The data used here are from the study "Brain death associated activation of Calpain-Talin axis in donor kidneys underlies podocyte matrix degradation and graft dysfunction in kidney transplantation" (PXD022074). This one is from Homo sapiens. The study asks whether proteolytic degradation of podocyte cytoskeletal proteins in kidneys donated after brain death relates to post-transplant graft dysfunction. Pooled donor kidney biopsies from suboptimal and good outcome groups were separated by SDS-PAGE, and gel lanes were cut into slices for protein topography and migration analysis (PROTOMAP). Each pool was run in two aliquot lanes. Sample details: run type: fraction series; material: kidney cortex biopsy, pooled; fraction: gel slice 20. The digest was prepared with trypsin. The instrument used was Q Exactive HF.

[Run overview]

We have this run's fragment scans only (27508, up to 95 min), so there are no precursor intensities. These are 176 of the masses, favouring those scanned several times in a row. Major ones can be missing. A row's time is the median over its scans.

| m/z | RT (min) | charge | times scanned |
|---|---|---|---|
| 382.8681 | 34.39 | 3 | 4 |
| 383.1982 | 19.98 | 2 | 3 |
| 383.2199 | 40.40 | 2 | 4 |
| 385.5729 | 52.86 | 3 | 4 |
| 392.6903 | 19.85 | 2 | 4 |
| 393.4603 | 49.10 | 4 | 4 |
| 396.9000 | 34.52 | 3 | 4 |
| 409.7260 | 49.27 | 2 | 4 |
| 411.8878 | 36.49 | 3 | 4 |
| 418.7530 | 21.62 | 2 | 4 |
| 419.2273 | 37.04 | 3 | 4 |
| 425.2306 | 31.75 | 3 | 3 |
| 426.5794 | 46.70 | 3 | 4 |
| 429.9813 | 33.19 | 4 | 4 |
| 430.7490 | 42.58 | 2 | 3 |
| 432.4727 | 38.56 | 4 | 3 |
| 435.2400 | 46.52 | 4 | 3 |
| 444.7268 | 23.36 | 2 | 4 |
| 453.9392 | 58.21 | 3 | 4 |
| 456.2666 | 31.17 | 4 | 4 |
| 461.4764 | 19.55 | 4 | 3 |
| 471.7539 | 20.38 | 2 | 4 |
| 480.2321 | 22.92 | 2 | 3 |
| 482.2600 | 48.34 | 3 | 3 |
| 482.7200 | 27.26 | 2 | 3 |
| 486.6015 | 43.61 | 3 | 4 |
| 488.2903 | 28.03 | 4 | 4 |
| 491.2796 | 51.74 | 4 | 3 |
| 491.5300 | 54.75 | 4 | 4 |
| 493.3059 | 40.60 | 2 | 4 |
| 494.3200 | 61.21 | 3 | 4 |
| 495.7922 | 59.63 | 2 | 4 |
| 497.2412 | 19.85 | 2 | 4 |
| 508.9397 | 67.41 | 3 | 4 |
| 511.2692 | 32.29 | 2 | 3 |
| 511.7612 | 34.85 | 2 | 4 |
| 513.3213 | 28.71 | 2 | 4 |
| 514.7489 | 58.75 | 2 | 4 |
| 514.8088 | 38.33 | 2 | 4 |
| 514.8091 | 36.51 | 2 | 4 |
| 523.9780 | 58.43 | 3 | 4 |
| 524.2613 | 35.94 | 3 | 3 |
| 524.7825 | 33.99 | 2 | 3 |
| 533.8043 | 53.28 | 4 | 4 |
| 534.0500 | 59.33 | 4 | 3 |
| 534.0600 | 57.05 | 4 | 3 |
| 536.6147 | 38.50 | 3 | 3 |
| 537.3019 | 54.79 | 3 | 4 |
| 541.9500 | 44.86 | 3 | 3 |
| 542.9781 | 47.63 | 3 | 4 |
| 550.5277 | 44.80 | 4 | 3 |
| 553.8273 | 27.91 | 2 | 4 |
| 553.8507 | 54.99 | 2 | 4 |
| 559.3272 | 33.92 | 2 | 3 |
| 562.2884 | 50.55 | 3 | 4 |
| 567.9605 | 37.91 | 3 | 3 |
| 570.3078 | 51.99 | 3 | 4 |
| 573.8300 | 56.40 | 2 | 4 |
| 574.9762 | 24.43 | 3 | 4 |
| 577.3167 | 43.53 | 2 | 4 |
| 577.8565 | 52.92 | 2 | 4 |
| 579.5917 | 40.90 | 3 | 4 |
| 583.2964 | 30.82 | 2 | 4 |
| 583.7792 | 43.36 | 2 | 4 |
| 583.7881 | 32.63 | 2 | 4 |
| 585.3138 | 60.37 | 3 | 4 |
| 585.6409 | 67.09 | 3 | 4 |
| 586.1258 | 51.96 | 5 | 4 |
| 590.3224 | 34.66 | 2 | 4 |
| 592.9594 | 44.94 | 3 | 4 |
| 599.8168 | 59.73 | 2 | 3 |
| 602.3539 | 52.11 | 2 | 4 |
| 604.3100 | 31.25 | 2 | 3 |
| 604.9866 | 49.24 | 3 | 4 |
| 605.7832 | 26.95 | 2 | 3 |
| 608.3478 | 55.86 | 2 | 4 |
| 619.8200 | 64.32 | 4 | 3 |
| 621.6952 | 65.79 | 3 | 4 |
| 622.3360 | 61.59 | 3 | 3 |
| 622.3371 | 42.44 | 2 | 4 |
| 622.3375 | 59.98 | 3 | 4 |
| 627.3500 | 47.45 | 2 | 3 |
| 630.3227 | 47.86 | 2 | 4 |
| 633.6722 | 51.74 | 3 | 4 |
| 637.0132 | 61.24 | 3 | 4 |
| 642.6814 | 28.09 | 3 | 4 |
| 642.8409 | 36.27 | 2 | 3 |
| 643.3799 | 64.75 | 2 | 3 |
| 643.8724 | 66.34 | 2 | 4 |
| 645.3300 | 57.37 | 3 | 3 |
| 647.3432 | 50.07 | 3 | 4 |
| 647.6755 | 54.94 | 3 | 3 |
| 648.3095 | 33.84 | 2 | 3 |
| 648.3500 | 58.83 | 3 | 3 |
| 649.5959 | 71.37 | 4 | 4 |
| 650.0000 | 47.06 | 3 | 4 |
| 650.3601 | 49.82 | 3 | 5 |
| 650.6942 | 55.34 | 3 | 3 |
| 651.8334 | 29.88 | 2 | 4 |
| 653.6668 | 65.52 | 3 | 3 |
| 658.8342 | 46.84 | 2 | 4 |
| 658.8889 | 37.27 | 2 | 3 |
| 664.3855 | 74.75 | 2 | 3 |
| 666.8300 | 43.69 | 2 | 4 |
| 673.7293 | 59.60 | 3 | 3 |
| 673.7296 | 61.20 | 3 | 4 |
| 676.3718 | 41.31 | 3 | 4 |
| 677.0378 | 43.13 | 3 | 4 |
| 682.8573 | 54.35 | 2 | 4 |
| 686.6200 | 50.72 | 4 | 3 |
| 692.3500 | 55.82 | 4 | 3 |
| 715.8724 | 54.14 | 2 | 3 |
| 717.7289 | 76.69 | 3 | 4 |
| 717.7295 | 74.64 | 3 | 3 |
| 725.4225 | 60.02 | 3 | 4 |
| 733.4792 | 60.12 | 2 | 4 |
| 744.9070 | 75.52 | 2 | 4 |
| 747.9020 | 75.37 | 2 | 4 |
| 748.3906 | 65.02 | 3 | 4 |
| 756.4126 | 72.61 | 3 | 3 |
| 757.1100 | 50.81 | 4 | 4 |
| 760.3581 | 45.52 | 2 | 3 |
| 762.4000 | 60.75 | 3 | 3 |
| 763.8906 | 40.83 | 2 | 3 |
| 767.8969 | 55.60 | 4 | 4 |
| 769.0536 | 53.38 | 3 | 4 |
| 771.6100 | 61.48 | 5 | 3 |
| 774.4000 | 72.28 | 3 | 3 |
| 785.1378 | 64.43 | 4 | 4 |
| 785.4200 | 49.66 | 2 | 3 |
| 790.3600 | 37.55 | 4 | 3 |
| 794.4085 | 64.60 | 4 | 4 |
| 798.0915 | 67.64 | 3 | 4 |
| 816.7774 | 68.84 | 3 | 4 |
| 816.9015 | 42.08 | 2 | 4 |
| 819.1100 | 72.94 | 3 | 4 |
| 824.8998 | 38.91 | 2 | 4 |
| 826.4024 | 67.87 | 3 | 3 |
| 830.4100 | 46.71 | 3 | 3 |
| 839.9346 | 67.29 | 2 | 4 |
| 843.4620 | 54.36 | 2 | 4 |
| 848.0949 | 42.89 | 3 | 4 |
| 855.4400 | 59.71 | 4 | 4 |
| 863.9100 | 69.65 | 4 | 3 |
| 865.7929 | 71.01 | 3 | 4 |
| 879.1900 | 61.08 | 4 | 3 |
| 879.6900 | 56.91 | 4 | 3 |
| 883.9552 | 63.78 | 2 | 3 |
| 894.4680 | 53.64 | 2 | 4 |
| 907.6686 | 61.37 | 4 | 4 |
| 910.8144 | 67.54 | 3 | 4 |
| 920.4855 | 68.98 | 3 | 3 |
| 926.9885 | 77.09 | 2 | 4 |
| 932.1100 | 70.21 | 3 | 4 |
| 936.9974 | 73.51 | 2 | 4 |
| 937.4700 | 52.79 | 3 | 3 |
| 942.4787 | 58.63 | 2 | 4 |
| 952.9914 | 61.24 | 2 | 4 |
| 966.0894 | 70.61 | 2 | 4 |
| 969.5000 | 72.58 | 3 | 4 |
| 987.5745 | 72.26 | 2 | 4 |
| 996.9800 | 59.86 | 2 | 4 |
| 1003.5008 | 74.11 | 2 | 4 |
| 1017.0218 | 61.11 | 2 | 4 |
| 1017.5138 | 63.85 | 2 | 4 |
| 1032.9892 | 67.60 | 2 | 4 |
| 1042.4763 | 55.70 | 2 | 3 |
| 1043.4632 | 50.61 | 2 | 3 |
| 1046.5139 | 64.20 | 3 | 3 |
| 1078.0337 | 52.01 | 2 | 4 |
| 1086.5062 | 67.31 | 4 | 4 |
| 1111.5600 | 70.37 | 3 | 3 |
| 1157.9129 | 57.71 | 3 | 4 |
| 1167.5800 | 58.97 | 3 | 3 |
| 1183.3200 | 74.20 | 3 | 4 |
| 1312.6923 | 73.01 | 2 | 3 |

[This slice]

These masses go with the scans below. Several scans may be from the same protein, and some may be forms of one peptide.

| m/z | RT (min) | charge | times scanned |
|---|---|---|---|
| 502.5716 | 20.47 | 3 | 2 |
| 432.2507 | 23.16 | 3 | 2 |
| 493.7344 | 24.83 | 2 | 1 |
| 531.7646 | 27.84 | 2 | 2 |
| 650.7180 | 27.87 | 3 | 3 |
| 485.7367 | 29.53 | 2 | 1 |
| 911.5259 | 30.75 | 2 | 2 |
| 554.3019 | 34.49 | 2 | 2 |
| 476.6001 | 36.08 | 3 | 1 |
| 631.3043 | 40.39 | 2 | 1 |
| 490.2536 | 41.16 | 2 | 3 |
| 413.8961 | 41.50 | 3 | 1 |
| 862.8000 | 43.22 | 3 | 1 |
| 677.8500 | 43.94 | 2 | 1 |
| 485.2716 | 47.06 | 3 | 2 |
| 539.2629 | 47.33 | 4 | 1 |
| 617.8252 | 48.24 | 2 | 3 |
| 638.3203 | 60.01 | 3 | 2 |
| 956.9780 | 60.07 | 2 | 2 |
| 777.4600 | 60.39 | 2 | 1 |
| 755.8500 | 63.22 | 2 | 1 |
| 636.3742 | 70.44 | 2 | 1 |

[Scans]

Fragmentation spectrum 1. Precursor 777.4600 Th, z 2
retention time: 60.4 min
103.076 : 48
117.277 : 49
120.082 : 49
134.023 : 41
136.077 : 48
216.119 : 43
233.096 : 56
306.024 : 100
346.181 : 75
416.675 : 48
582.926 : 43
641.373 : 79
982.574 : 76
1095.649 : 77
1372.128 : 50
Assignments:
m/z 233.096: b2
m/z 346.181: b3
m/z 641.373: y6
m/z 982.574: y9
m/z 1095.649: y10
Interpretation: TMLLLDILPSRGPK, 90%
Source protein: Death domain-containing protein CRADD (CRADD, P78560)

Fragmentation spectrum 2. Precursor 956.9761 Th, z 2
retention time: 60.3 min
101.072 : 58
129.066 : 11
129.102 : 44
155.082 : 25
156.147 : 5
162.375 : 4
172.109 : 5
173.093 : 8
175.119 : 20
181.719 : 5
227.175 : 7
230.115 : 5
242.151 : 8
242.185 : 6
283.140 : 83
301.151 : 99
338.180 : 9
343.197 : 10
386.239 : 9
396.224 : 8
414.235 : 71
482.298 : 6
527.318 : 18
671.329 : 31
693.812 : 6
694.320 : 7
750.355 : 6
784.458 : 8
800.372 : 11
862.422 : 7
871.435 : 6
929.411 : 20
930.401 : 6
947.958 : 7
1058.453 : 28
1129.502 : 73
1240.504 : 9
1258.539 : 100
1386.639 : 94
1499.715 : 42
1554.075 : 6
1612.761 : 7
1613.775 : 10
Assignments:
m/z 101.072: Q immonium
m/z 155.082: b2-H2O
m/z 173.093: b2
m/z 175.119: y1
m/z 227.175: int. LL
m/z 230.115: int. TQ
m/z 242.151: int. QL
m/z 242.185: int. LK
m/z 283.140: b3-H2O
m/z 301.151: b3
m/z 338.180: y2
m/z 343.197: int. TQL
m/z 386.239: a4
m/z 396.224: b4-H2O
m/z 414.235: b4
m/z 527.318: b5
m/z 671.329: y4
m/z 693.812: y10(2+)
m/z 750.355: y11(2+)
m/z 784.458: b7
m/z 800.372: y5
m/z 862.422: y13-NH3(2+)
m/z 929.411: y6
m/z 947.958: parent-H2O(2+)
m/z 1058.453: y7
m/z 1129.502: y8
m/z 1240.504: y9-H2O
m/z 1258.539: y9
m/z 1386.639: y10
m/z 1499.715: y11
Interpretation: ATQLLKEAEEEFWYR, 99%
Source protein: NADH dehydrogenase [ubiquinone] 1 beta subcomplex subunit 9 (NDUFB9, Q9Y6M9)

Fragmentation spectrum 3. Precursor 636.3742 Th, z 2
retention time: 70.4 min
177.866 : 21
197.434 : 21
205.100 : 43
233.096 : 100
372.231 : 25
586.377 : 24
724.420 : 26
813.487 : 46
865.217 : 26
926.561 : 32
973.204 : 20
Assignments:
m/z 205.100: a2
m/z 233.096: b2
m/z 813.487: y7
m/z 926.561: y8
Interpretation: TMLLLDILPSR, 90%
Source protein: Death domain-containing protein CRADD (CRADD, P78560)

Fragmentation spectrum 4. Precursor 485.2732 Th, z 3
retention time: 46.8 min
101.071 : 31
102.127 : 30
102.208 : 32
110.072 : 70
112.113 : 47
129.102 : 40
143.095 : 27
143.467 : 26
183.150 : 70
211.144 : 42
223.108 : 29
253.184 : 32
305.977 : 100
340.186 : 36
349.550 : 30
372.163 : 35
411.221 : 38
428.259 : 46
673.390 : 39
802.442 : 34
Assignments:
m/z 101.071: Q immonium
m/z 112.113: a1
m/z 129.102: y1-H2O
m/z 183.150: a2
m/z 211.144: b2
m/z 340.186: b3
m/z 411.221: b4
m/z 673.390: y5
m/z 802.442: y6
Interpretation: (+26.02)-LAEAQIEELRQK, 40% / something else, 60%
Source protein: Diablo IAP-binding mitochondrial protein (DIABLO, Q9NR28), if the peptide is right

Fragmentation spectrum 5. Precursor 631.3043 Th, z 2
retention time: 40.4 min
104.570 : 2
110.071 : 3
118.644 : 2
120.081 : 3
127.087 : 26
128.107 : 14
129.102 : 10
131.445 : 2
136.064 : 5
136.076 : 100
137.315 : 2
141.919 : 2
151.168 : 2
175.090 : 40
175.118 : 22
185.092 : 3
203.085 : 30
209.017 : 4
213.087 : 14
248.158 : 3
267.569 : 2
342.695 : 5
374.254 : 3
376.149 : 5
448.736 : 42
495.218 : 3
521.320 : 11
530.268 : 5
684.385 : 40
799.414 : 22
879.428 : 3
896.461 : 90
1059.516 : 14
Assignments:
m/z 120.081: F immonium
m/z 136.076: Y immonium
m/z 175.090: a2
m/z 175.118: y1
m/z 185.092: int. PD-CO
m/z 203.085: b2
m/z 213.087: int. PD
m/z 342.695: y5(2+)
m/z 374.254: y3
m/z 376.149: int. YPD
m/z 448.736: y7(2+)
m/z 521.320: y4
m/z 530.268: y8(2+)
m/z 684.385: y5
m/z 799.414: y6
m/z 879.428: y7-NH3
m/z 896.461: y7
m/z 1059.516: y8
Interpretation: AMYPDYFAKR, 99%
Source protein: NADH dehydrogenase [ubiquinone] 1 beta subcomplex subunit 9 (NDUFB9, Q9Y6M9)

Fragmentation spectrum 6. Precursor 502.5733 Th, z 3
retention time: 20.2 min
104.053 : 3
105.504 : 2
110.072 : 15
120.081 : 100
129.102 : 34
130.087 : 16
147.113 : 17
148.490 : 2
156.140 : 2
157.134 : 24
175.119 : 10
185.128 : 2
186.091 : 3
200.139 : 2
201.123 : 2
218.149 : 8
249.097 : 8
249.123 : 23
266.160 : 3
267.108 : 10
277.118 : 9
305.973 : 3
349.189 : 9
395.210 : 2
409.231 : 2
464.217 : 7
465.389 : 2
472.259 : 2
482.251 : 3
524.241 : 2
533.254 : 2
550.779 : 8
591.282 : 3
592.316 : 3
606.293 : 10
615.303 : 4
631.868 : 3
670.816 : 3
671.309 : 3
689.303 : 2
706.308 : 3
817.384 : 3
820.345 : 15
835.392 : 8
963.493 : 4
Assignments:
m/z 104.053: M immonium
m/z 110.072: H immonium
m/z 120.081: F immonium
m/z 129.102: y1-H2O
m/z 130.087: y1-NH3
m/z 147.113: y1
m/z 200.139: y2-H2O
m/z 201.123: y2-NH3
m/z 218.149: y2
m/z 249.097: int. EH-H2O
m/z 249.123: a2
m/z 266.160: int. HK
m/z 267.108: int. EH
m/z 277.118: b2
m/z 349.189: y3
m/z 464.217: y4
m/z 482.251: y8(2+)
m/z 550.779: y9(2+)
m/z 592.316: y5
m/z 606.293: y10-H2O(2+)
m/z 615.303: y10(2+)
m/z 670.816: y11-H2O(2+)
m/z 671.309: b5
m/z 817.384: y7-H2O
m/z 835.392: y7
m/z 963.493: y8
Interpretation: FEEHKNEKDMAK, 99%
Source protein: NADH dehydrogenase [ubiquinone] 1 beta subcomplex subunit 9 (NDUFB9, Q9Y6M9)

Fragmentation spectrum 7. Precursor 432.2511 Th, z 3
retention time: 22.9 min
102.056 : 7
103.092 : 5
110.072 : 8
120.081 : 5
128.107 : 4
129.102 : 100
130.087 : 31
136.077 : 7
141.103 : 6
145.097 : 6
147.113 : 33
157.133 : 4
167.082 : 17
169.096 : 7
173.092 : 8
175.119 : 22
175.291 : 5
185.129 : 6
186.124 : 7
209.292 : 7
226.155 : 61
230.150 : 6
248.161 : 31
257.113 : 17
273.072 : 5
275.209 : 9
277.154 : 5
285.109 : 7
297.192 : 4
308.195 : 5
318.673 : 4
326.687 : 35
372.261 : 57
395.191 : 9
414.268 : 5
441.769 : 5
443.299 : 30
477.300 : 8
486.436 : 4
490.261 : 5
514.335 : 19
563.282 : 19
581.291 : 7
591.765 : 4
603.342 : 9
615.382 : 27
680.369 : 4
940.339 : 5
Assignments:
m/z 102.056: E immonium
m/z 129.102: y1-H2O
m/z 130.087: y1-NH3
m/z 147.113: y1
m/z 257.113: a2
m/z 275.209: y2
m/z 285.109: b2
m/z 297.192: int. KPA
m/z 308.195: y6(2+)
m/z 372.261: y3
m/z 395.191: b3-H2O
m/z 441.769: y9(2+)
m/z 443.299: y4
m/z 514.335: y5
m/z 563.282: b5-H2O
m/z 581.291: b5
m/z 615.382: y6
m/z 680.369: b6
Interpretation: (+26.02)-EEKPAVTAAPKK, 75% / something else, 25%
Source protein: Alpha-crystallin B chain (CRYAB, P02511), if the peptide is right

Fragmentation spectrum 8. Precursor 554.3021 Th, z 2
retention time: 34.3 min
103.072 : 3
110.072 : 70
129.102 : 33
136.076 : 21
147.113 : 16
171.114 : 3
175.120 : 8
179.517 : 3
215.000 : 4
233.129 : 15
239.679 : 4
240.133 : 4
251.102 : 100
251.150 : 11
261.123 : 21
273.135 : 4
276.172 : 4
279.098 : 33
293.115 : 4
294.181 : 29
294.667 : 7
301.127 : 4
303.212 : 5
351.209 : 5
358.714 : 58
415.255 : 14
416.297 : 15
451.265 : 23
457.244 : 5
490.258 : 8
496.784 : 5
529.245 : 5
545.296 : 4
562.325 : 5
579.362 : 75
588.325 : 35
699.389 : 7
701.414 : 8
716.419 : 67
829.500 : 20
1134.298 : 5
Assignments:
m/z 110.072: H immonium
m/z 129.102: y1-H2O
m/z 136.076: Y immonium
m/z 147.113: y1
m/z 251.102: a2
m/z 251.150: int. LH
m/z 273.135: int. HY-CO
m/z 279.098: b2
m/z 301.127: int. HY
m/z 303.212: y2
m/z 358.714: y5(2+)
m/z 415.255: y6(2+)
m/z 416.297: y3
m/z 496.784: y7(2+)
m/z 529.245: b4
m/z 545.296: parent-H2O(2+)
m/z 562.325: y4-NH3
m/z 579.362: y4
m/z 699.389: y5-NH3
m/z 716.419: y5
m/z 829.500: y6
Interpretation: DYLHYIRK, 99%
Source protein: Small ribosomal subunit protein uS17 (RPS11, P62280)

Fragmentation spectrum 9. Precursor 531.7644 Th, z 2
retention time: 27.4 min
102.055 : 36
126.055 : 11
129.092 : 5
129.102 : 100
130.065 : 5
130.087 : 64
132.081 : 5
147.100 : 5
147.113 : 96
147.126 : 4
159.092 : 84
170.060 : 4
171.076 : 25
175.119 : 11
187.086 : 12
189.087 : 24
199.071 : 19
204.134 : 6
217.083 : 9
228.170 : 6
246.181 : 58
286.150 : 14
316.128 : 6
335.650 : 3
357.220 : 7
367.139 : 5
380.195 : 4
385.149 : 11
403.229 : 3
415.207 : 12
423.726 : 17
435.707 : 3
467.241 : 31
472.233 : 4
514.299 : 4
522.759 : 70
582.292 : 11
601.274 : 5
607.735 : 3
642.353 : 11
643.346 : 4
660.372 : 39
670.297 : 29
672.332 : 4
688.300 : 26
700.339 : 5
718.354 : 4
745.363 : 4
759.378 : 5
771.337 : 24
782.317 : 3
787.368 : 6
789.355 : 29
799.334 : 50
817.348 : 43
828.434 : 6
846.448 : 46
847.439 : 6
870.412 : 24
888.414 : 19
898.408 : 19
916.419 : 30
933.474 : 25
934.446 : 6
Assignments:
m/z 102.055: a1
m/z 129.102: y1-H2O
m/z 130.087: y1-NH3
m/z 147.113: y1
m/z 159.092: W immonium
m/z 189.087: a2
m/z 199.071: b2-H2O
m/z 217.083: b2
m/z 228.170: y2-H2O
m/z 246.181: y2
m/z 286.150: int. ER
m/z 316.128: int. WE
m/z 335.650: b5-H2O(2+)
m/z 357.220: y3-H2O
m/z 385.149: b3-H2O
m/z 415.207: y6-NH3(2+)
m/z 423.726: y6(2+)
m/z 467.241: y7(2+)
m/z 472.233: int. WER
m/z 514.299: y4-NH3
m/z 522.759: parent-H2O(2+)
m/z 601.274: int. WERE
m/z 642.353: y5-H2O
m/z 643.346: y5-NH3
m/z 660.372: y5
m/z 670.297: b5-H2O
m/z 688.300: b5
m/z 789.355: a6
m/z 799.334: b6-H2O
m/z 817.348: b6
m/z 828.434: y6-H2O
m/z 846.448: y6
m/z 898.408: b7-H2O
m/z 916.419: b7
m/z 933.474: y7
Interpretation: ESWEREVK, 99%
Source protein: NADH dehydrogenase [ubiquinone] 1 beta subcomplex subunit 9 (NDUFB9, Q9Y6M9)

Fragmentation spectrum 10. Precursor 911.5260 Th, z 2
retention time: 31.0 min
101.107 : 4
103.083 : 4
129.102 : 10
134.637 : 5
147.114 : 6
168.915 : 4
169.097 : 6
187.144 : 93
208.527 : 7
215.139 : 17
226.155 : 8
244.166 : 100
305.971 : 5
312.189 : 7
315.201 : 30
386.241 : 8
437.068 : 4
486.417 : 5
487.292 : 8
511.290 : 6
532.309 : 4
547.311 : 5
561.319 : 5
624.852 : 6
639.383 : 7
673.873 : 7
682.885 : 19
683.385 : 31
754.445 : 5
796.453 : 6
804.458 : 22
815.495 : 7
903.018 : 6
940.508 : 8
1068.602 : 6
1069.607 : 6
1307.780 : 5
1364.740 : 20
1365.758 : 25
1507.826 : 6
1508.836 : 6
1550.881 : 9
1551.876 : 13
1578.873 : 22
Assignments:
m/z 101.107: K immonium
m/z 129.102: y1-H2O
m/z 147.114: y1
m/z 169.097: int. PA
m/z 187.144: a2
m/z 215.139: b2
m/z 226.155: y2-H2O
m/z 244.166: y2
m/z 312.189: b3
m/z 315.201: y3
m/z 386.241: y4
m/z 487.292: y5
m/z 511.290: int. PAVTAA
m/z 639.383: y7-H2O
m/z 754.445: y8
m/z 804.458: y15(2+)
m/z 903.018: parent-NH3(2+)
m/z 940.508: b8
m/z 1068.602: b9
m/z 1069.607: b9 isotope
m/z 1507.826: b14
m/z 1508.836: b14 isotope
m/z 1550.881: a15
m/z 1551.876: a15 isotope
m/z 1578.873: b15
Interpretation: TIPITREEKPAVTAAPK, 99%
Source protein: Alpha-crystallin B chain (CRYAB, P02511)

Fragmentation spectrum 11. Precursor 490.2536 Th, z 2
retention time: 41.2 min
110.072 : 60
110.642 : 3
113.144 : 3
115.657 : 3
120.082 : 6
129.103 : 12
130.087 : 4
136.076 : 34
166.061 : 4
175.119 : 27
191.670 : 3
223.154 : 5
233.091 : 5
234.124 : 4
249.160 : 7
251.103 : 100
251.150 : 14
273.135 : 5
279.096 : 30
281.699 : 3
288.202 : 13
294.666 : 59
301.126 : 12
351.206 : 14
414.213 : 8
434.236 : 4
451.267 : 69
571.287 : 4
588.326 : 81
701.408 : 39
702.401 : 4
Against scan 8, the neutral mass is about 128.10 Da lighter. Shared peaks include scan 8's b2. Shifted by that mass, divided by the ion's charge: that scan's y2 to 175.119 (y1 here), y3 to 288.202 (y2 here), y4 to 451.267 (y3 here), y5 to 588.326 (y4 here), y5(2+) to 294.666 (y4(2+) here).
Assignments:
m/z 110.072: H immonium
m/z 136.076: Y immonium
m/z 175.119: y1
m/z 223.154: int. LH-CO
m/z 251.103: a2
m/z 251.150: int. LH
m/z 273.135: int. HY-CO
m/z 279.096: b2
m/z 288.202: y2
m/z 294.666: y4(2+)
m/z 301.126: int. HY
m/z 351.206: y5(2+)
m/z 414.213: int. YLH
m/z 434.236: y3-NH3
m/z 451.267: y3
m/z 588.326: y4
m/z 701.408: y5
Interpretation: DYLHYIR, 99%
Source protein: Small ribosomal subunit protein uS17 (RPS11, P62280)

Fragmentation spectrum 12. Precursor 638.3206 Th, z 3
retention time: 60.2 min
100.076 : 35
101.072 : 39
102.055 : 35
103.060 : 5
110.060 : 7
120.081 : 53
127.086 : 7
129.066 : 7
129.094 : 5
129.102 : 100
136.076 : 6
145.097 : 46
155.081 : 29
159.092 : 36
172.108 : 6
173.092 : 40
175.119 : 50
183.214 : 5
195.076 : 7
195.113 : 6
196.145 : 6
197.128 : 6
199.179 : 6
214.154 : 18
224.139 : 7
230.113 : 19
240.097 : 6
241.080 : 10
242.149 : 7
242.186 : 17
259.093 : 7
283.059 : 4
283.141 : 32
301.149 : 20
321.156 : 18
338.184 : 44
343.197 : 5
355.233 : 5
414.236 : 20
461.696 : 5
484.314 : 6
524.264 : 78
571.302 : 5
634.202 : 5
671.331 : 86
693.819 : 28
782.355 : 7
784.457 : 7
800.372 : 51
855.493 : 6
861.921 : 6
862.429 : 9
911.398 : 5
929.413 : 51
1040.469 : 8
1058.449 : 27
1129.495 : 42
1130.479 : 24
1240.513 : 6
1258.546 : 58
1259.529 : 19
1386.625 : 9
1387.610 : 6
Same neutral mass as scan 2, at another charge and at about the same time. The peaks in common include scan 2's y4, y5, y6, y7, y8, y9, y10 and y10(2+).
Assignments:
m/z 101.072: Q immonium
m/z 102.055: E immonium
m/z 103.060: E immonium isotope
m/z 120.081: F immonium
m/z 136.076: Y immonium
m/z 145.097: a2
m/z 155.081: b2-H2O
m/z 159.092: W immonium
m/z 173.092: b2
m/z 175.119: y1
m/z 214.154: int. QL-CO
m/z 230.113: int. TQ
m/z 241.080: int. EE-H2O
m/z 242.149: int. QL
m/z 242.186: int. LK
m/z 259.093: int. EE
m/z 283.141: b3-H2O
m/z 301.149: b3
m/z 321.156: y2-NH3
m/z 338.184: y2
m/z 343.197: int. TQL
m/z 355.233: int. QLL
m/z 414.236: b4
m/z 484.314: int. LLKE
m/z 524.264: y3
m/z 671.331: y4
m/z 693.819: y10(2+)
m/z 782.355: y5-H2O
m/z 784.457: b7
m/z 800.372: y5
m/z 855.493: b8
m/z 861.921: y13-H2O(2+)
m/z 862.429: y13-NH3(2+)
m/z 911.398: y6-H2O
m/z 929.413: y6
m/z 1058.449: y7
m/z 1129.495: y8
m/z 1240.513: y9-H2O
m/z 1258.546: y9
m/z 1386.625: y10
Interpretation: ATQLLKEAEEEFWYR, 99%
Source protein: NADH dehydrogenase [ubiquinone] 1 beta subcomplex subunit 9 (NDUFB9, Q9Y6M9)

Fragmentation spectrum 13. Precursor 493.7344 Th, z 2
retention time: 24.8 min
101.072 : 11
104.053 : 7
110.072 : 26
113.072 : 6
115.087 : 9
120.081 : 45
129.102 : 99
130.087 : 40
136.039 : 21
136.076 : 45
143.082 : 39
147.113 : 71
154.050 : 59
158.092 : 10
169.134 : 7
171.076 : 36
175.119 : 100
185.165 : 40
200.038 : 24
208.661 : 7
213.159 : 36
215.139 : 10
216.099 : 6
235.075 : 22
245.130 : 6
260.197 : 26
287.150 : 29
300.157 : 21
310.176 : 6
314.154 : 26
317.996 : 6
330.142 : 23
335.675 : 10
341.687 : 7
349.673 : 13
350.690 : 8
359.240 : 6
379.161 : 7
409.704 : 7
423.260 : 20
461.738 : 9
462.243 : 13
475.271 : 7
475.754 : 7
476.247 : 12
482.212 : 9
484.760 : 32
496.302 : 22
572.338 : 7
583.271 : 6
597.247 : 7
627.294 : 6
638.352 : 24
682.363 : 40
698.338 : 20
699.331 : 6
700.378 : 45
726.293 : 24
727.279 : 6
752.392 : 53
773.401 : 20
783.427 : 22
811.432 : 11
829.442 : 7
Assignments:
m/z 101.072: Q immonium
m/z 104.053: M immonium
m/z 129.102: y1-H2O
m/z 130.087: y1-NH3
m/z 136.076: Y immonium
m/z 147.113: y1
m/z 171.076: b2-CH4SO
m/z 235.075: b2
m/z 260.197: y2
m/z 330.142: int. NSQ
m/z 379.161: int. SQY
m/z 423.260: y3
m/z 461.738: parent-CH4SO(2+)
m/z 638.352: y5
m/z 727.279: b6
m/z 752.392: y6
Interpretation: SM(+15.99)NSQYLK, 99%
Source protein: Lysosomal protective protein (CTSA, P10619)
Further peaks fit a co-eluting peptide: FRGEHALR, charge 2, m/z 493.27; its peaks: y1 175.119, y3 359.240, y4 496.302, y6 682.363, b6 698.338

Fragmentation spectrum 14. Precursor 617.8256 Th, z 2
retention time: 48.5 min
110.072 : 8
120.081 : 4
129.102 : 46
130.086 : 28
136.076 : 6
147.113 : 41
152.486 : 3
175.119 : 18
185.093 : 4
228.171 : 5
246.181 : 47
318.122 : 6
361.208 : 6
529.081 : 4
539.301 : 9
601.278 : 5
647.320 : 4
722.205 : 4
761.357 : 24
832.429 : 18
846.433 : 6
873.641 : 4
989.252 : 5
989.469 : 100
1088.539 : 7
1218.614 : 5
Assignments:
m/z 120.081: F immonium
m/z 129.102: y1-H2O
m/z 130.086: y1-NH3
m/z 147.113: y1
m/z 228.171: y2-H2O
m/z 246.181: y2
m/z 361.208: y3
m/z 539.301: y9(2+)
m/z 647.320: b5
m/z 761.357: b6
m/z 989.469: b8
m/z 1088.539: b9
Interpretation: (+42.01)-DRFSVNLDVK, 75% / something else, 25%
Source protein: Alpha-crystallin B chain (CRYAB, P02511), if the peptide is right

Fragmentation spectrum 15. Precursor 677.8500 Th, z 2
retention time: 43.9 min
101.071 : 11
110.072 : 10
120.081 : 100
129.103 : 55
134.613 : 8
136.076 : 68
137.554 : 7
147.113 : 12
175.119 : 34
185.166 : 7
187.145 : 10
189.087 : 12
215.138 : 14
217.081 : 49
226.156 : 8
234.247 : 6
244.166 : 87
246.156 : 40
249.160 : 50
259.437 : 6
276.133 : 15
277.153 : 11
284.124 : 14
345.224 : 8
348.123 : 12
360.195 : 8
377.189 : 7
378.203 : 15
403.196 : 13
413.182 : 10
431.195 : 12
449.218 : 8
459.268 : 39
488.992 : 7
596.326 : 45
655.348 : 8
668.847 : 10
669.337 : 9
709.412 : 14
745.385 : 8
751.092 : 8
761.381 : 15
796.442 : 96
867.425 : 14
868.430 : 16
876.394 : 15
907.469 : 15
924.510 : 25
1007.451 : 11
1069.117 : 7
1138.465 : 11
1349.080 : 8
Assignments:
m/z 101.071: Q immonium
m/z 110.072: H immonium
m/z 120.081: F immonium
m/z 175.119: y1
m/z 284.124: b3
m/z 345.224: y3
m/z 403.196: a4
m/z 413.182: b4-H2O
m/z 431.195: b4
m/z 459.268: y4
m/z 596.326: y5
m/z 668.847: parent-H2O(2+)
m/z 669.337: parent-NH3(2+)
m/z 709.412: y6
m/z 796.442: y7
m/z 907.469: y8-NH3
m/z 924.510: y8
Interpretation: (-17.03)-QATFQSLHNGLR, 99%
Source protein: Death domain-containing protein CRADD (CRADD, P78560)

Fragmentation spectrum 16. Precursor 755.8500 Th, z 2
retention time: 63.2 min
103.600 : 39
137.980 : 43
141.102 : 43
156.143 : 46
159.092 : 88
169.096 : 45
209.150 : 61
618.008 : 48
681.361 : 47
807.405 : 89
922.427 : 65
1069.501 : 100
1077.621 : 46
Assignments:
m/z 141.102: a2
m/z 159.092: W immonium
m/z 169.096: b2
m/z 807.405: y7
m/z 922.427: y8
m/z 1069.501: y9
Interpretation: APSWFDTGLSE(+14.02)MR, 30% / something else, 70%
Source protein: Alpha-crystallin B chain (CRYAB, P02511), if the peptide is right

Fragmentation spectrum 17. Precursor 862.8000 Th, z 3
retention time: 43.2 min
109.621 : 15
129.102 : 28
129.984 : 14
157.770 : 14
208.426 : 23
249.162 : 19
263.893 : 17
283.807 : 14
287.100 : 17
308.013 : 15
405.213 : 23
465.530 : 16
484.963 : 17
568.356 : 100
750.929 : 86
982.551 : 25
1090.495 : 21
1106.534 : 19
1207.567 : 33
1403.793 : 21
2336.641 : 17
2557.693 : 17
Assignments:
m/z 129.102: y1-H2O
m/z 568.356: y5
m/z 750.929: y15(2+)
m/z 982.551: y9
m/z 1403.793: y14
Interpretation: EVKQLQEETPPGGPLTEALPPARK selected as M+1, 40% / EVKQLQ(+0.98)EETPPGGPLTEALPPARK, 10% / EVKQ(+0.98)LQEETPPGGPLTEALPPARK, 10% / something else, 40%
The 1 Da shift has two readings: isotope or deamidation.
Source protein: NADH dehydrogenase [ubiquinone] 1 beta subcomplex subunit 9 (NDUFB9, Q9Y6M9), if the peptide is right

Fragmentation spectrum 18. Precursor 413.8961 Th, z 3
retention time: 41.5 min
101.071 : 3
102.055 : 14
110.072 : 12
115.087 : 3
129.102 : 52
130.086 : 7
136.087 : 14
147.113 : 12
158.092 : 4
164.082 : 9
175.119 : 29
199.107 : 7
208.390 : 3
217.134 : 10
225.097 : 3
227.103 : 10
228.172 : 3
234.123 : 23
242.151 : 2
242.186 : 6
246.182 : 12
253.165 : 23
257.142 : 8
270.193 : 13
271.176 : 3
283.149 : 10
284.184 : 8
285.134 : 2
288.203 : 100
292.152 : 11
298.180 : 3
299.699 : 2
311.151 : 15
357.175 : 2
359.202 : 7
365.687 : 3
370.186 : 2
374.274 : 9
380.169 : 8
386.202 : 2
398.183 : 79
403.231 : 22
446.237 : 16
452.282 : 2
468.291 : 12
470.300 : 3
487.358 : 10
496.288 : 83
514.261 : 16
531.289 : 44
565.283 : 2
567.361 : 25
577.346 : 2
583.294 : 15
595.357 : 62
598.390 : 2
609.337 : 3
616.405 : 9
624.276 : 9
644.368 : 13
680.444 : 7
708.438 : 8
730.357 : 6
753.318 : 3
Assignments:
m/z 102.055: E immonium
m/z 110.072: H immonium
m/z 129.102: y1-H2O
m/z 130.086: y1-NH3
m/z 136.087: a1
m/z 147.113: y1
m/z 164.082: b1
m/z 228.172: y2-H2O
m/z 246.182: y2
m/z 299.699: y5-H2O(2+)
m/z 311.151: b2
m/z 370.186: a3
m/z 374.274: y3
m/z 380.169: b3-H2O
m/z 398.183: b3
m/z 470.300: int. ELKV
m/z 487.358: y4
m/z 598.390: y5-H2O
m/z 616.405: y5
m/z 624.276: b5
m/z 753.318: b6
Interpretation: (+26.02)-HFSPEELKVK, 85% / something else, 15%
Source protein: Alpha-crystallin B chain (CRYAB, P02511)

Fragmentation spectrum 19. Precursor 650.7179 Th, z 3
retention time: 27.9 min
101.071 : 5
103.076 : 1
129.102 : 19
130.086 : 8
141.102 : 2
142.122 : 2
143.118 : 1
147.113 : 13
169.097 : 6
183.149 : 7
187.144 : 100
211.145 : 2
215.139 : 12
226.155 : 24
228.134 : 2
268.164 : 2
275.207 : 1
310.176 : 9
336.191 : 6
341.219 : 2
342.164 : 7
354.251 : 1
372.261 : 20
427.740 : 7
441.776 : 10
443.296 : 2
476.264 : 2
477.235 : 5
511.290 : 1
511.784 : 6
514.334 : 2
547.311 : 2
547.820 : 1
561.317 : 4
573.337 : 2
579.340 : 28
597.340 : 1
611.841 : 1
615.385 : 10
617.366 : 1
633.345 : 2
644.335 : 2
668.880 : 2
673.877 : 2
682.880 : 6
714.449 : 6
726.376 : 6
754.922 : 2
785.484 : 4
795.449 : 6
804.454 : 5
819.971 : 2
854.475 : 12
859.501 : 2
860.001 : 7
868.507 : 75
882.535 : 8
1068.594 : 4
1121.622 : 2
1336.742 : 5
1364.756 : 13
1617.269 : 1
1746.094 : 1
Compared with scan 10, the neutral mass is about 128.09 Da heavier. The peaks in common include that scan's b2, b9 and y1. Moved by the same mass: scan 10's y2 to 372.261 (y3 here), y3 to 443.296 (y4 here), y4 to 514.334 (y5 here), y5 to 615.385 (y6 here), y8 to 882.535 (y9 here).
Assignments:
m/z 129.102: y1-H2O
m/z 130.086: y1-NH3
m/z 141.102: int. PA-CO
m/z 147.113: y1
m/z 169.097: int. PA
m/z 183.149: int. IP-CO
m/z 187.144: a2
m/z 211.145: int. IP
m/z 215.139: b2
m/z 226.155: int. KP
m/z 268.164: int. PAV
m/z 275.207: y2
m/z 354.251: y3-H2O
m/z 372.261: y3
m/z 441.776: y9(2+)
m/z 443.296: y4
m/z 511.290: int. PAVTAA
m/z 514.334: y5
m/z 579.340: y16(3+)
m/z 615.385: y6
m/z 714.449: y7
m/z 726.376: int. PITREE
m/z 754.922: y14-NH3(2+)
m/z 785.484: y8
m/z 819.971: y15(2+)
m/z 859.501: y16-H2O(2+)
m/z 860.001: y16-NH3(2+)
m/z 868.507: y16(2+)
m/z 882.535: y9
m/z 1068.594: b9
Interpretation: TIPITREEKPAVTAAPKK, 99%
Source protein: Alpha-crystallin B chain (CRYAB, P02511)

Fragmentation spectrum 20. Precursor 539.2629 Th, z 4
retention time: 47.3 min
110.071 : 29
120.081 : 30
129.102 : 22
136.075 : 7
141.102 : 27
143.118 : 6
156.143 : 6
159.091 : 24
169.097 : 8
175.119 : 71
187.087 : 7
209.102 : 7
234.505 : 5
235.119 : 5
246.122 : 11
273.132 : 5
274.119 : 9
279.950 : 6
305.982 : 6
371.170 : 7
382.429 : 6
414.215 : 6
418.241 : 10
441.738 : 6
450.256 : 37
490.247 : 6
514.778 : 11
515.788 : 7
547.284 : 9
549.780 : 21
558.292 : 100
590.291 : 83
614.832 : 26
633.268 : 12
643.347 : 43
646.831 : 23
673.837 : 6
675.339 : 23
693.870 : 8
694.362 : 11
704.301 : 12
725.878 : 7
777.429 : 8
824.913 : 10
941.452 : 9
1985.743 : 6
Assignments:
m/z 120.081: F immonium
m/z 141.102: a2
m/z 159.091: W immonium
m/z 169.097: b2
m/z 175.119: y1
m/z 246.122: int. SW-CO
m/z 274.119: int. SW
m/z 371.170: int. PSW
m/z 418.241: y3
m/z 547.284: y4
m/z 558.292: y9-CH4SO(2+)
m/z 590.291: y9(2+)
m/z 614.832: y10-CH4SO(2+)
m/z 633.268: int. PSWFD
m/z 643.347: y5-NH3
m/z 646.831: y10(2+)
m/z 675.339: y11(2+)
m/z 693.870: y12-CH4SO(2+)
m/z 704.301: b6
m/z 725.878: y12(2+)
m/z 941.452: y15-NH3(2+)
Interpretation: APSWFDTGLSEM(+15.99)RLEKDR, 90%
Source protein: Alpha-crystallin B chain (CRYAB, P02511)

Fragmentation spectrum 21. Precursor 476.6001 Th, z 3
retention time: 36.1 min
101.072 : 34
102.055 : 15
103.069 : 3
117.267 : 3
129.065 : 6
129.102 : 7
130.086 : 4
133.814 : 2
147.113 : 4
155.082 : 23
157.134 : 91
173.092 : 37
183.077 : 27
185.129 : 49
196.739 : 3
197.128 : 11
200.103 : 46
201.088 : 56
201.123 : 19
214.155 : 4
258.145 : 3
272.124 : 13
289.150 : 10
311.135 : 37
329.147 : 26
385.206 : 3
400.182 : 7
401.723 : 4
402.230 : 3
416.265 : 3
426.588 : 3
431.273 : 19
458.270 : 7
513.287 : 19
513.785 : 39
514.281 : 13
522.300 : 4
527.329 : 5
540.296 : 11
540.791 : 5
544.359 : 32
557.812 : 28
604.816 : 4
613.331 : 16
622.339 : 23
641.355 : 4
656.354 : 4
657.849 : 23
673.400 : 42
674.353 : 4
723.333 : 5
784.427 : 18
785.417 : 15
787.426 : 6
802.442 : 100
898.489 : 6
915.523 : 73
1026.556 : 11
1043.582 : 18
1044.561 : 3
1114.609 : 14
Assignments:
m/z 101.072: Q immonium
m/z 102.055: E immonium
m/z 129.102: y1-H2O
m/z 130.086: y1-NH3
m/z 147.113: y1
m/z 157.134: a2
m/z 173.092: int. AE-CO
m/z 183.077: int. AE-H2O
m/z 185.129: b2
m/z 200.103: int. AQ
m/z 201.088: int. AE
m/z 258.145: y2-NH3
m/z 272.124: int. AEA
m/z 311.135: int. EAQ-H2O
m/z 329.147: int. EAQ
m/z 385.206: b4
m/z 400.182: int. AEAQ
m/z 401.723: y6(2+)
m/z 431.273: y3
m/z 458.270: y7(2+)
m/z 513.287: y8-H2O(2+)
m/z 513.785: y8-NH3(2+)
m/z 522.300: y8(2+)
m/z 527.329: y4-NH3
m/z 544.359: y4
m/z 557.812: y9(2+)
m/z 613.331: y10-H2O(2+)
m/z 622.339: y10(2+)
m/z 641.355: b11(2+)
m/z 657.849: y11(2+)
m/z 673.400: y5
m/z 784.427: y6-H2O
m/z 785.417: y6-NH3
m/z 802.442: y6
m/z 898.489: y7-NH3
m/z 915.523: y7
m/z 1026.556: y8-NH3
m/z 1043.582: y8
m/z 1114.609: y9
Interpretation: LAEAQIEELRQK, 99%
Source protein: Diablo IAP-binding mitochondrial protein (DIABLO, Q9NR28)

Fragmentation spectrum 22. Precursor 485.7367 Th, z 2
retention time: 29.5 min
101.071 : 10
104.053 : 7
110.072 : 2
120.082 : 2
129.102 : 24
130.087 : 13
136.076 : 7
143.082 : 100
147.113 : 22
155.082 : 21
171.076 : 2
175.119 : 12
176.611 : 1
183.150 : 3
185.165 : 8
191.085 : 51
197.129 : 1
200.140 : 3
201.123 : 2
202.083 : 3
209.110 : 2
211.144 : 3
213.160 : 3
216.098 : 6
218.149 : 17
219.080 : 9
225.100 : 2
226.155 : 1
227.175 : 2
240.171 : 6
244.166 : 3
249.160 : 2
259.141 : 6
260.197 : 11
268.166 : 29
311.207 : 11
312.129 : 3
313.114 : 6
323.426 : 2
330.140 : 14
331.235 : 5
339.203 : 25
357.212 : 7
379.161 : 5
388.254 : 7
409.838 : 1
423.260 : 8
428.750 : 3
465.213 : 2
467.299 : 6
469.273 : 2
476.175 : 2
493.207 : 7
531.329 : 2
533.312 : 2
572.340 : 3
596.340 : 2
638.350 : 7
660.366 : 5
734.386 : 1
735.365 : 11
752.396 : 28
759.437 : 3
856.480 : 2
Relative to scan 13, the neutral mass is about 16.00 Da lighter. Recurring here: scan 13's y1, y2, y3, y5 and y6. Moved by the same mass: scan 13's b2 to 219.080.
Assignments:
m/z 101.071: Q immonium
m/z 104.053: M immonium
m/z 129.102: y1-H2O
m/z 130.087: y1-NH3
m/z 136.076: Y immonium
m/z 147.113: y1
m/z 191.085: a2
m/z 219.080: b2
m/z 260.197: y2
m/z 312.129: int. NSQ-H2O
m/z 330.140: int. NSQ
m/z 379.161: int. SQY
m/z 423.260: y3
m/z 493.207: int. NSQY
m/z 533.312: y4-H2O
m/z 638.350: y5
m/z 734.386: y6-H2O
m/z 735.365: y6-NH3
m/z 752.396: y6
Interpretation: SMNSQYLK, 99%
Source protein: Lysosomal protective protein (CTSA, P10619)

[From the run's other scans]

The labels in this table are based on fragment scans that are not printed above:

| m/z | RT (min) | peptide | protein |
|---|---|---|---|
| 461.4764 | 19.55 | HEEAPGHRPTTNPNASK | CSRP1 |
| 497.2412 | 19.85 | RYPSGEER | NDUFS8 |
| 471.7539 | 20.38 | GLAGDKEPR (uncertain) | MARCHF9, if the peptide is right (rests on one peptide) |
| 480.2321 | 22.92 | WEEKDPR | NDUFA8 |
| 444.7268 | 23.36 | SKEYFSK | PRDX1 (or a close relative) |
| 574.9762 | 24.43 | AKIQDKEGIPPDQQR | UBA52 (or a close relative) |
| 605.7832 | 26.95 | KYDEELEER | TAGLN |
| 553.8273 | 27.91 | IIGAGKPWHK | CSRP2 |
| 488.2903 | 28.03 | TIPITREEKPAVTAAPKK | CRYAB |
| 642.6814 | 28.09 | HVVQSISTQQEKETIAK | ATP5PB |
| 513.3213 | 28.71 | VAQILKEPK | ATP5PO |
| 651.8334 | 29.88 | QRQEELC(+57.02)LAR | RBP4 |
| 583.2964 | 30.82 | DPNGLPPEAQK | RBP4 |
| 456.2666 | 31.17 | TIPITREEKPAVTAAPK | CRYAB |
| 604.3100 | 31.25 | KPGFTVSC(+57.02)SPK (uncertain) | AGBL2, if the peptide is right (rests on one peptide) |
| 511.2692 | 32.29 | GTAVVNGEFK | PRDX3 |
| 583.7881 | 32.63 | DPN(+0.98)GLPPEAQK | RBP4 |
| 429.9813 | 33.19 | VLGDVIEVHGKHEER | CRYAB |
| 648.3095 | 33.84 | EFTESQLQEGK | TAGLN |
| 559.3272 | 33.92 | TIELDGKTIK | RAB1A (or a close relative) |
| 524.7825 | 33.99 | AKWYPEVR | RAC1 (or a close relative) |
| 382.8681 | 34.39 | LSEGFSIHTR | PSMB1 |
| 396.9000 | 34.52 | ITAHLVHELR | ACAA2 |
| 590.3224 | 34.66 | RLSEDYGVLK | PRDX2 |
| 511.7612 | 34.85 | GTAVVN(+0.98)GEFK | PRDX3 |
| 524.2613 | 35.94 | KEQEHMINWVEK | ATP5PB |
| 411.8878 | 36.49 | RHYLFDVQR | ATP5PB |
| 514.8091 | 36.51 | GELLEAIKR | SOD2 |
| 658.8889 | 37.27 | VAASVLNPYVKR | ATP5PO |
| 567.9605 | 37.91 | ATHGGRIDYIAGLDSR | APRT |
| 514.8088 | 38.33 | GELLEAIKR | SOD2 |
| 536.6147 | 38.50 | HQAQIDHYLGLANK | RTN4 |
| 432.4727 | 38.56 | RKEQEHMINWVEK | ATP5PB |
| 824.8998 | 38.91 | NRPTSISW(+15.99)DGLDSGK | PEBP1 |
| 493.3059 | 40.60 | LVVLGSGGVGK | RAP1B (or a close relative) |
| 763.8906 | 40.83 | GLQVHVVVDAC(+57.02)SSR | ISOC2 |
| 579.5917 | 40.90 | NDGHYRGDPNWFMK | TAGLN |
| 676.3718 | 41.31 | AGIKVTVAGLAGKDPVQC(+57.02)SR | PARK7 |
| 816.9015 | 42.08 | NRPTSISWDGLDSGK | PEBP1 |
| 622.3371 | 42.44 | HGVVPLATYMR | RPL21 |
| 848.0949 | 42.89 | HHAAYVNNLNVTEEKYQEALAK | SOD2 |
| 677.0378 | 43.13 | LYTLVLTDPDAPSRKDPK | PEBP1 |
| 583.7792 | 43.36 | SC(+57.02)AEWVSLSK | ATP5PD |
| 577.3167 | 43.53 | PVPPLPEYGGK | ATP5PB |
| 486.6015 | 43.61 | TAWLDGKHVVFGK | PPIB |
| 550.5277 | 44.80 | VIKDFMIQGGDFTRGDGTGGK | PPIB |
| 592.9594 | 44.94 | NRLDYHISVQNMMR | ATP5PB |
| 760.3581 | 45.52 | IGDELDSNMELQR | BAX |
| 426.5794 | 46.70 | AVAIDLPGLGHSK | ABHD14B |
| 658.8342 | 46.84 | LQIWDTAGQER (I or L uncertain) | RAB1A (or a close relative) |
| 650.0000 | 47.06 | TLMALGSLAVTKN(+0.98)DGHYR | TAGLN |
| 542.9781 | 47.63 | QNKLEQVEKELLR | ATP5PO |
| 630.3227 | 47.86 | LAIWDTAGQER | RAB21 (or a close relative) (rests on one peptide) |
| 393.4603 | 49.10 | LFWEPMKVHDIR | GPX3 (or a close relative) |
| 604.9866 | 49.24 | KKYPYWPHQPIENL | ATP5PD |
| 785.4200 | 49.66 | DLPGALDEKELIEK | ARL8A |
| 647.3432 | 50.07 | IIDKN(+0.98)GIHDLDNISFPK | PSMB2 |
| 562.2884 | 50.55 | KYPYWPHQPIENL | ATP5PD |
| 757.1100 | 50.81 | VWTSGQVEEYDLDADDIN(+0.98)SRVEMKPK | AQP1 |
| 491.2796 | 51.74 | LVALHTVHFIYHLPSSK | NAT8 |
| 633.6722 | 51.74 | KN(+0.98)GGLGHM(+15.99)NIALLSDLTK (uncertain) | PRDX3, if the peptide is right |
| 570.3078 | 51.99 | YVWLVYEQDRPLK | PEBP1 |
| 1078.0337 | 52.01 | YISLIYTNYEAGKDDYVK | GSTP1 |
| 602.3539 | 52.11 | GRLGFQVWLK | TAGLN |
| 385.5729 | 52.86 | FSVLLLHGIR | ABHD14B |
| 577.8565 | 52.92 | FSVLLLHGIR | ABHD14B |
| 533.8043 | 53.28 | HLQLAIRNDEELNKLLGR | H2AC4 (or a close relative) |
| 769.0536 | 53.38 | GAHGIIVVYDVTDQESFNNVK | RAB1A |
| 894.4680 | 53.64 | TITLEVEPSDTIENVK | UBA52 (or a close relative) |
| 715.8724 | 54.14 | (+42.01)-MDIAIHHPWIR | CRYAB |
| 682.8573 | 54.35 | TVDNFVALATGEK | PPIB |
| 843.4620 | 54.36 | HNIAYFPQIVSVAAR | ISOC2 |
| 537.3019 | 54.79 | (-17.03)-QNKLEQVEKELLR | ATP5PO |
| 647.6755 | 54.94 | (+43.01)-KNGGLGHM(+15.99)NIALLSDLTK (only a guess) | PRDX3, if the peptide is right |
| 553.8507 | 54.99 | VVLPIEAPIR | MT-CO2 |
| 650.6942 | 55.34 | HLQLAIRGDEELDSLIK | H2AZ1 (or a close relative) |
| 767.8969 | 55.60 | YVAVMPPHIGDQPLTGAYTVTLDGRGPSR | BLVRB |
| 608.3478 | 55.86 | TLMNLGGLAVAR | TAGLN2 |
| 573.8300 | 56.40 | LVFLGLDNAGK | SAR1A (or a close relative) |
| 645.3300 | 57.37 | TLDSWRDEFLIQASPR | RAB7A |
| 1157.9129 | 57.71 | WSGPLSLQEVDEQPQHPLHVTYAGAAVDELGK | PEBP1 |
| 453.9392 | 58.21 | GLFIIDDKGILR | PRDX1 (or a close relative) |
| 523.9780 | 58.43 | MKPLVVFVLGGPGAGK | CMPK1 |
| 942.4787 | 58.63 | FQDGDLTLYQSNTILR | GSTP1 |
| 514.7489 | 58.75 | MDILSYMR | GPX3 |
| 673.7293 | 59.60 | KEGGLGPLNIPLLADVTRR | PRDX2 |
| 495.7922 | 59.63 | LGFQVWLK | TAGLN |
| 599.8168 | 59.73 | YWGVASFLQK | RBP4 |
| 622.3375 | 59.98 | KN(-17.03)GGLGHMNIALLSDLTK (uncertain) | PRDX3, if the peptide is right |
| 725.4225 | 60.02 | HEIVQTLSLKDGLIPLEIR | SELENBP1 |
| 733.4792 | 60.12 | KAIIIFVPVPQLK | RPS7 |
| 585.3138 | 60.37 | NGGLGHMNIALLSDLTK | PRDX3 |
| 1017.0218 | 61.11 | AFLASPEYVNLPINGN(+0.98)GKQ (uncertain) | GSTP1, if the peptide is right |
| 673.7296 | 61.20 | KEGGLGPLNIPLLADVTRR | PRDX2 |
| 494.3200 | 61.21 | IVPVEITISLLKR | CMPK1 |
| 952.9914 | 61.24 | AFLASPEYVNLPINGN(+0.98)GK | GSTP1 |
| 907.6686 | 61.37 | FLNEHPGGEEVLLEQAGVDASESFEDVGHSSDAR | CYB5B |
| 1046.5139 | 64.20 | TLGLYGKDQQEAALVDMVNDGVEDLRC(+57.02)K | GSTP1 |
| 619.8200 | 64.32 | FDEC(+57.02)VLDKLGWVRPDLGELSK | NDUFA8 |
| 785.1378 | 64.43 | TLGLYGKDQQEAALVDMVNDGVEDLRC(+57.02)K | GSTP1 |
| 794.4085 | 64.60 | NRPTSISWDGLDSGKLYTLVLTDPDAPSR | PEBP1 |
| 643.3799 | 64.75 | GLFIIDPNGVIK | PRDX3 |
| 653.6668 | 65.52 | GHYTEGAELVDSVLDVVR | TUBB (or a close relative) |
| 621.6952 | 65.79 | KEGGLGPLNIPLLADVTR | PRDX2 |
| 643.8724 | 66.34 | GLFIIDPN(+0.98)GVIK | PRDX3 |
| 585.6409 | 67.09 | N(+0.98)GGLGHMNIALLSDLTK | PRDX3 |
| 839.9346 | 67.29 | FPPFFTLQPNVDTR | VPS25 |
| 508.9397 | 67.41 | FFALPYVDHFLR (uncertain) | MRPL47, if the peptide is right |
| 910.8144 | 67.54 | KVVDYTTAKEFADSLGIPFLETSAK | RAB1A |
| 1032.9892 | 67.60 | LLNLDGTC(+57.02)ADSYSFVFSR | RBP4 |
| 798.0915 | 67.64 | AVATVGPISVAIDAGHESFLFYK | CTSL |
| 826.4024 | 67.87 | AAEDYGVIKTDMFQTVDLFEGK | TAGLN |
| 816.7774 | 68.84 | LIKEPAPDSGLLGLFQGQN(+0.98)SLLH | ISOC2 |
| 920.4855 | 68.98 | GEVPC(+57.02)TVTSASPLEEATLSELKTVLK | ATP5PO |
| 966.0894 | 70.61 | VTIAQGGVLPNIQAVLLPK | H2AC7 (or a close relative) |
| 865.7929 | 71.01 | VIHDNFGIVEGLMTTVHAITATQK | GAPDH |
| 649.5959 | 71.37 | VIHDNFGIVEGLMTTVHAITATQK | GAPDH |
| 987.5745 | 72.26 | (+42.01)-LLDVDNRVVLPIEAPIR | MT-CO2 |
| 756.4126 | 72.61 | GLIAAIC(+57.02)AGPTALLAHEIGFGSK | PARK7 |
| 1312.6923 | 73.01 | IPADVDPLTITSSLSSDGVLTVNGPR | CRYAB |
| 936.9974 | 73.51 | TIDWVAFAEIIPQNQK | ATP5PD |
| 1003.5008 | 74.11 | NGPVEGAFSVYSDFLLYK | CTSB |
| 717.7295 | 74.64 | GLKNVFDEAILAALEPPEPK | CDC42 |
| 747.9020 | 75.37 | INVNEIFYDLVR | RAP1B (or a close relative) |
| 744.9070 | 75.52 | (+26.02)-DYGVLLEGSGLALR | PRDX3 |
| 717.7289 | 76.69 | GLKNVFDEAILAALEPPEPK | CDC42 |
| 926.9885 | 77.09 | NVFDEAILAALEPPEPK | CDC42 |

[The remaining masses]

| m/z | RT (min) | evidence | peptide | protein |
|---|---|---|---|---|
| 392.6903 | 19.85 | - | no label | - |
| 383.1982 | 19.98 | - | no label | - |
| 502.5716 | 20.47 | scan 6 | FEEHKNEKDMAK | NDUFB9 |
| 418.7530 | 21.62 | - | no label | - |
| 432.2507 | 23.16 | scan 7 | (+26.02)-EEKPAVTAAPKK (uncertain) | CRYAB, if the peptide is right |
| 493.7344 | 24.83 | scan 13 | SM(+15.99)NSQYLK | CTSA |
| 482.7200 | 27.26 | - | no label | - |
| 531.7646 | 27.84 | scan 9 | ESWEREVK | NDUFB9 |
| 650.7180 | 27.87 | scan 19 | TIPITREEKPAVTAAPKK | CRYAB |
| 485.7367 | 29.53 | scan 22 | SMNSQYLK | CTSA |
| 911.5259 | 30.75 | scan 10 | TIPITREEKPAVTAAPK | CRYAB |
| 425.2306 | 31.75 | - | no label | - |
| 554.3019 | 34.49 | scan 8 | DYLHYIRK | RPS11 |
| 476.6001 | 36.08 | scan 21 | LAEAQIEELRQK | DIABLO |
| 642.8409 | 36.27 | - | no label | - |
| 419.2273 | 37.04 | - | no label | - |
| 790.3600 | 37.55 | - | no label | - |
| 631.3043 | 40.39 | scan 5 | AMYPDYFAKR | NDUFB9 |
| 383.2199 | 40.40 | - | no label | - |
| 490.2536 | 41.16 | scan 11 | DYLHYIR | RPS11 |
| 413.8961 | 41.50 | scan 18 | (+26.02)-HFSPEELKVK | CRYAB |
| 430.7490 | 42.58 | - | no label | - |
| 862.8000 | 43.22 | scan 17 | EVKQLQEETPPGGPLTEALPPARK selected as M+1 (only a guess) | NDUFB9, if the peptide is right |
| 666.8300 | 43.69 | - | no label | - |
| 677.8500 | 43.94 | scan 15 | (-17.03)-QATFQSLHNGLR | CRADD |
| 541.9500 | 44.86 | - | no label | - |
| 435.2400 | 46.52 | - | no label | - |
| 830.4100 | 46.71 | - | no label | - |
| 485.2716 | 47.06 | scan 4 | (+26.02)-LAEAQIEELRQK (only a guess) | DIABLO, if the peptide is right |
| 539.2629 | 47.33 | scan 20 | APSWFDTGLSEM(+15.99)RLEKDR | CRYAB |
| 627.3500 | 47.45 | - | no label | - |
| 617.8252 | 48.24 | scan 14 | (+42.01)-DRFSVNLDVK (uncertain) | CRYAB, if the peptide is right |
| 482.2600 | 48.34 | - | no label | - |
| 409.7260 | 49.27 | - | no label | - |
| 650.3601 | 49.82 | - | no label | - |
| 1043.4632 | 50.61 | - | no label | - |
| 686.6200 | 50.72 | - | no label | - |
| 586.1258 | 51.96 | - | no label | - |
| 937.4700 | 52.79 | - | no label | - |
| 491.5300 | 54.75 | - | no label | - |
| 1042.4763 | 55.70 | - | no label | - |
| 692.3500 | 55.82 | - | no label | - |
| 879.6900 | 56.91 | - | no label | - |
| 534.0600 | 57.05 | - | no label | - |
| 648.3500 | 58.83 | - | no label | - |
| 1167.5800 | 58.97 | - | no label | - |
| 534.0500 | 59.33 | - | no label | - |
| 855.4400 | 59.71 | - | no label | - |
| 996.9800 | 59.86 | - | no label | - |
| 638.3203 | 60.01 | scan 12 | ATQLLKEAEEEFWYR | NDUFB9 |
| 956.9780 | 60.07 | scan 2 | ATQLLKEAEEEFWYR | NDUFB9 |
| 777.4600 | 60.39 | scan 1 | TMLLLDILPSRGPK | CRADD |
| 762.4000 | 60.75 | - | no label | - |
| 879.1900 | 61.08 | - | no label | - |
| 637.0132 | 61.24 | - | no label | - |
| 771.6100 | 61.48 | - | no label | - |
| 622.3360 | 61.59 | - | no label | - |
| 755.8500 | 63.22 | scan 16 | APSWFDTGLSE(+14.02)MR (only a guess) | CRYAB, if the peptide is right |
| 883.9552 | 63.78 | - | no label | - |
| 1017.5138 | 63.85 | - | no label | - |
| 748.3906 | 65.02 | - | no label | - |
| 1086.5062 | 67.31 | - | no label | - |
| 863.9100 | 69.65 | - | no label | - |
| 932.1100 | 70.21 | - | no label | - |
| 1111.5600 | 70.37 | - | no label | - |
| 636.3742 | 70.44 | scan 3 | TMLLLDILPSR | CRADD |
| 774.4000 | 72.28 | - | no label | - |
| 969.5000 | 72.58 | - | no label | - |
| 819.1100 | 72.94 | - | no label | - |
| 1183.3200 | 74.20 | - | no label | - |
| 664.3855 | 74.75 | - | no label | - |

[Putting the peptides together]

- Scans 1, 3 and 15: 3 peptides of Death domain-containing protein CRADD (CRADD, P78560). These scans cover residues 54-67 and 174-185 of its 199 residues.
- Scans 2, 5, 6, 9 and 12: 4 peptides of NADH dehydrogenase [ubiquinone] 1 beta subcomplex subunit 9 (NDUFB9, Q9Y6M9). These scans cover residues 48-74, 113-122 and 131-138 of its 179 residues. Scan 17 may belong here too.
- Scans 8 and 11: 2 peptides of Small ribosomal subunit protein uS17 (RPS11, P62280). These scans cover residues 91-98 of its 158 residues.
- Scans 10, 18, 19 and 20: 4 peptides of Alpha-crystallin B chain (CRYAB, P02511). These scans cover residues 57-74, 83-92 and 158-175 of its 175 residues. Scans 7, 14 and 16 may belong here too.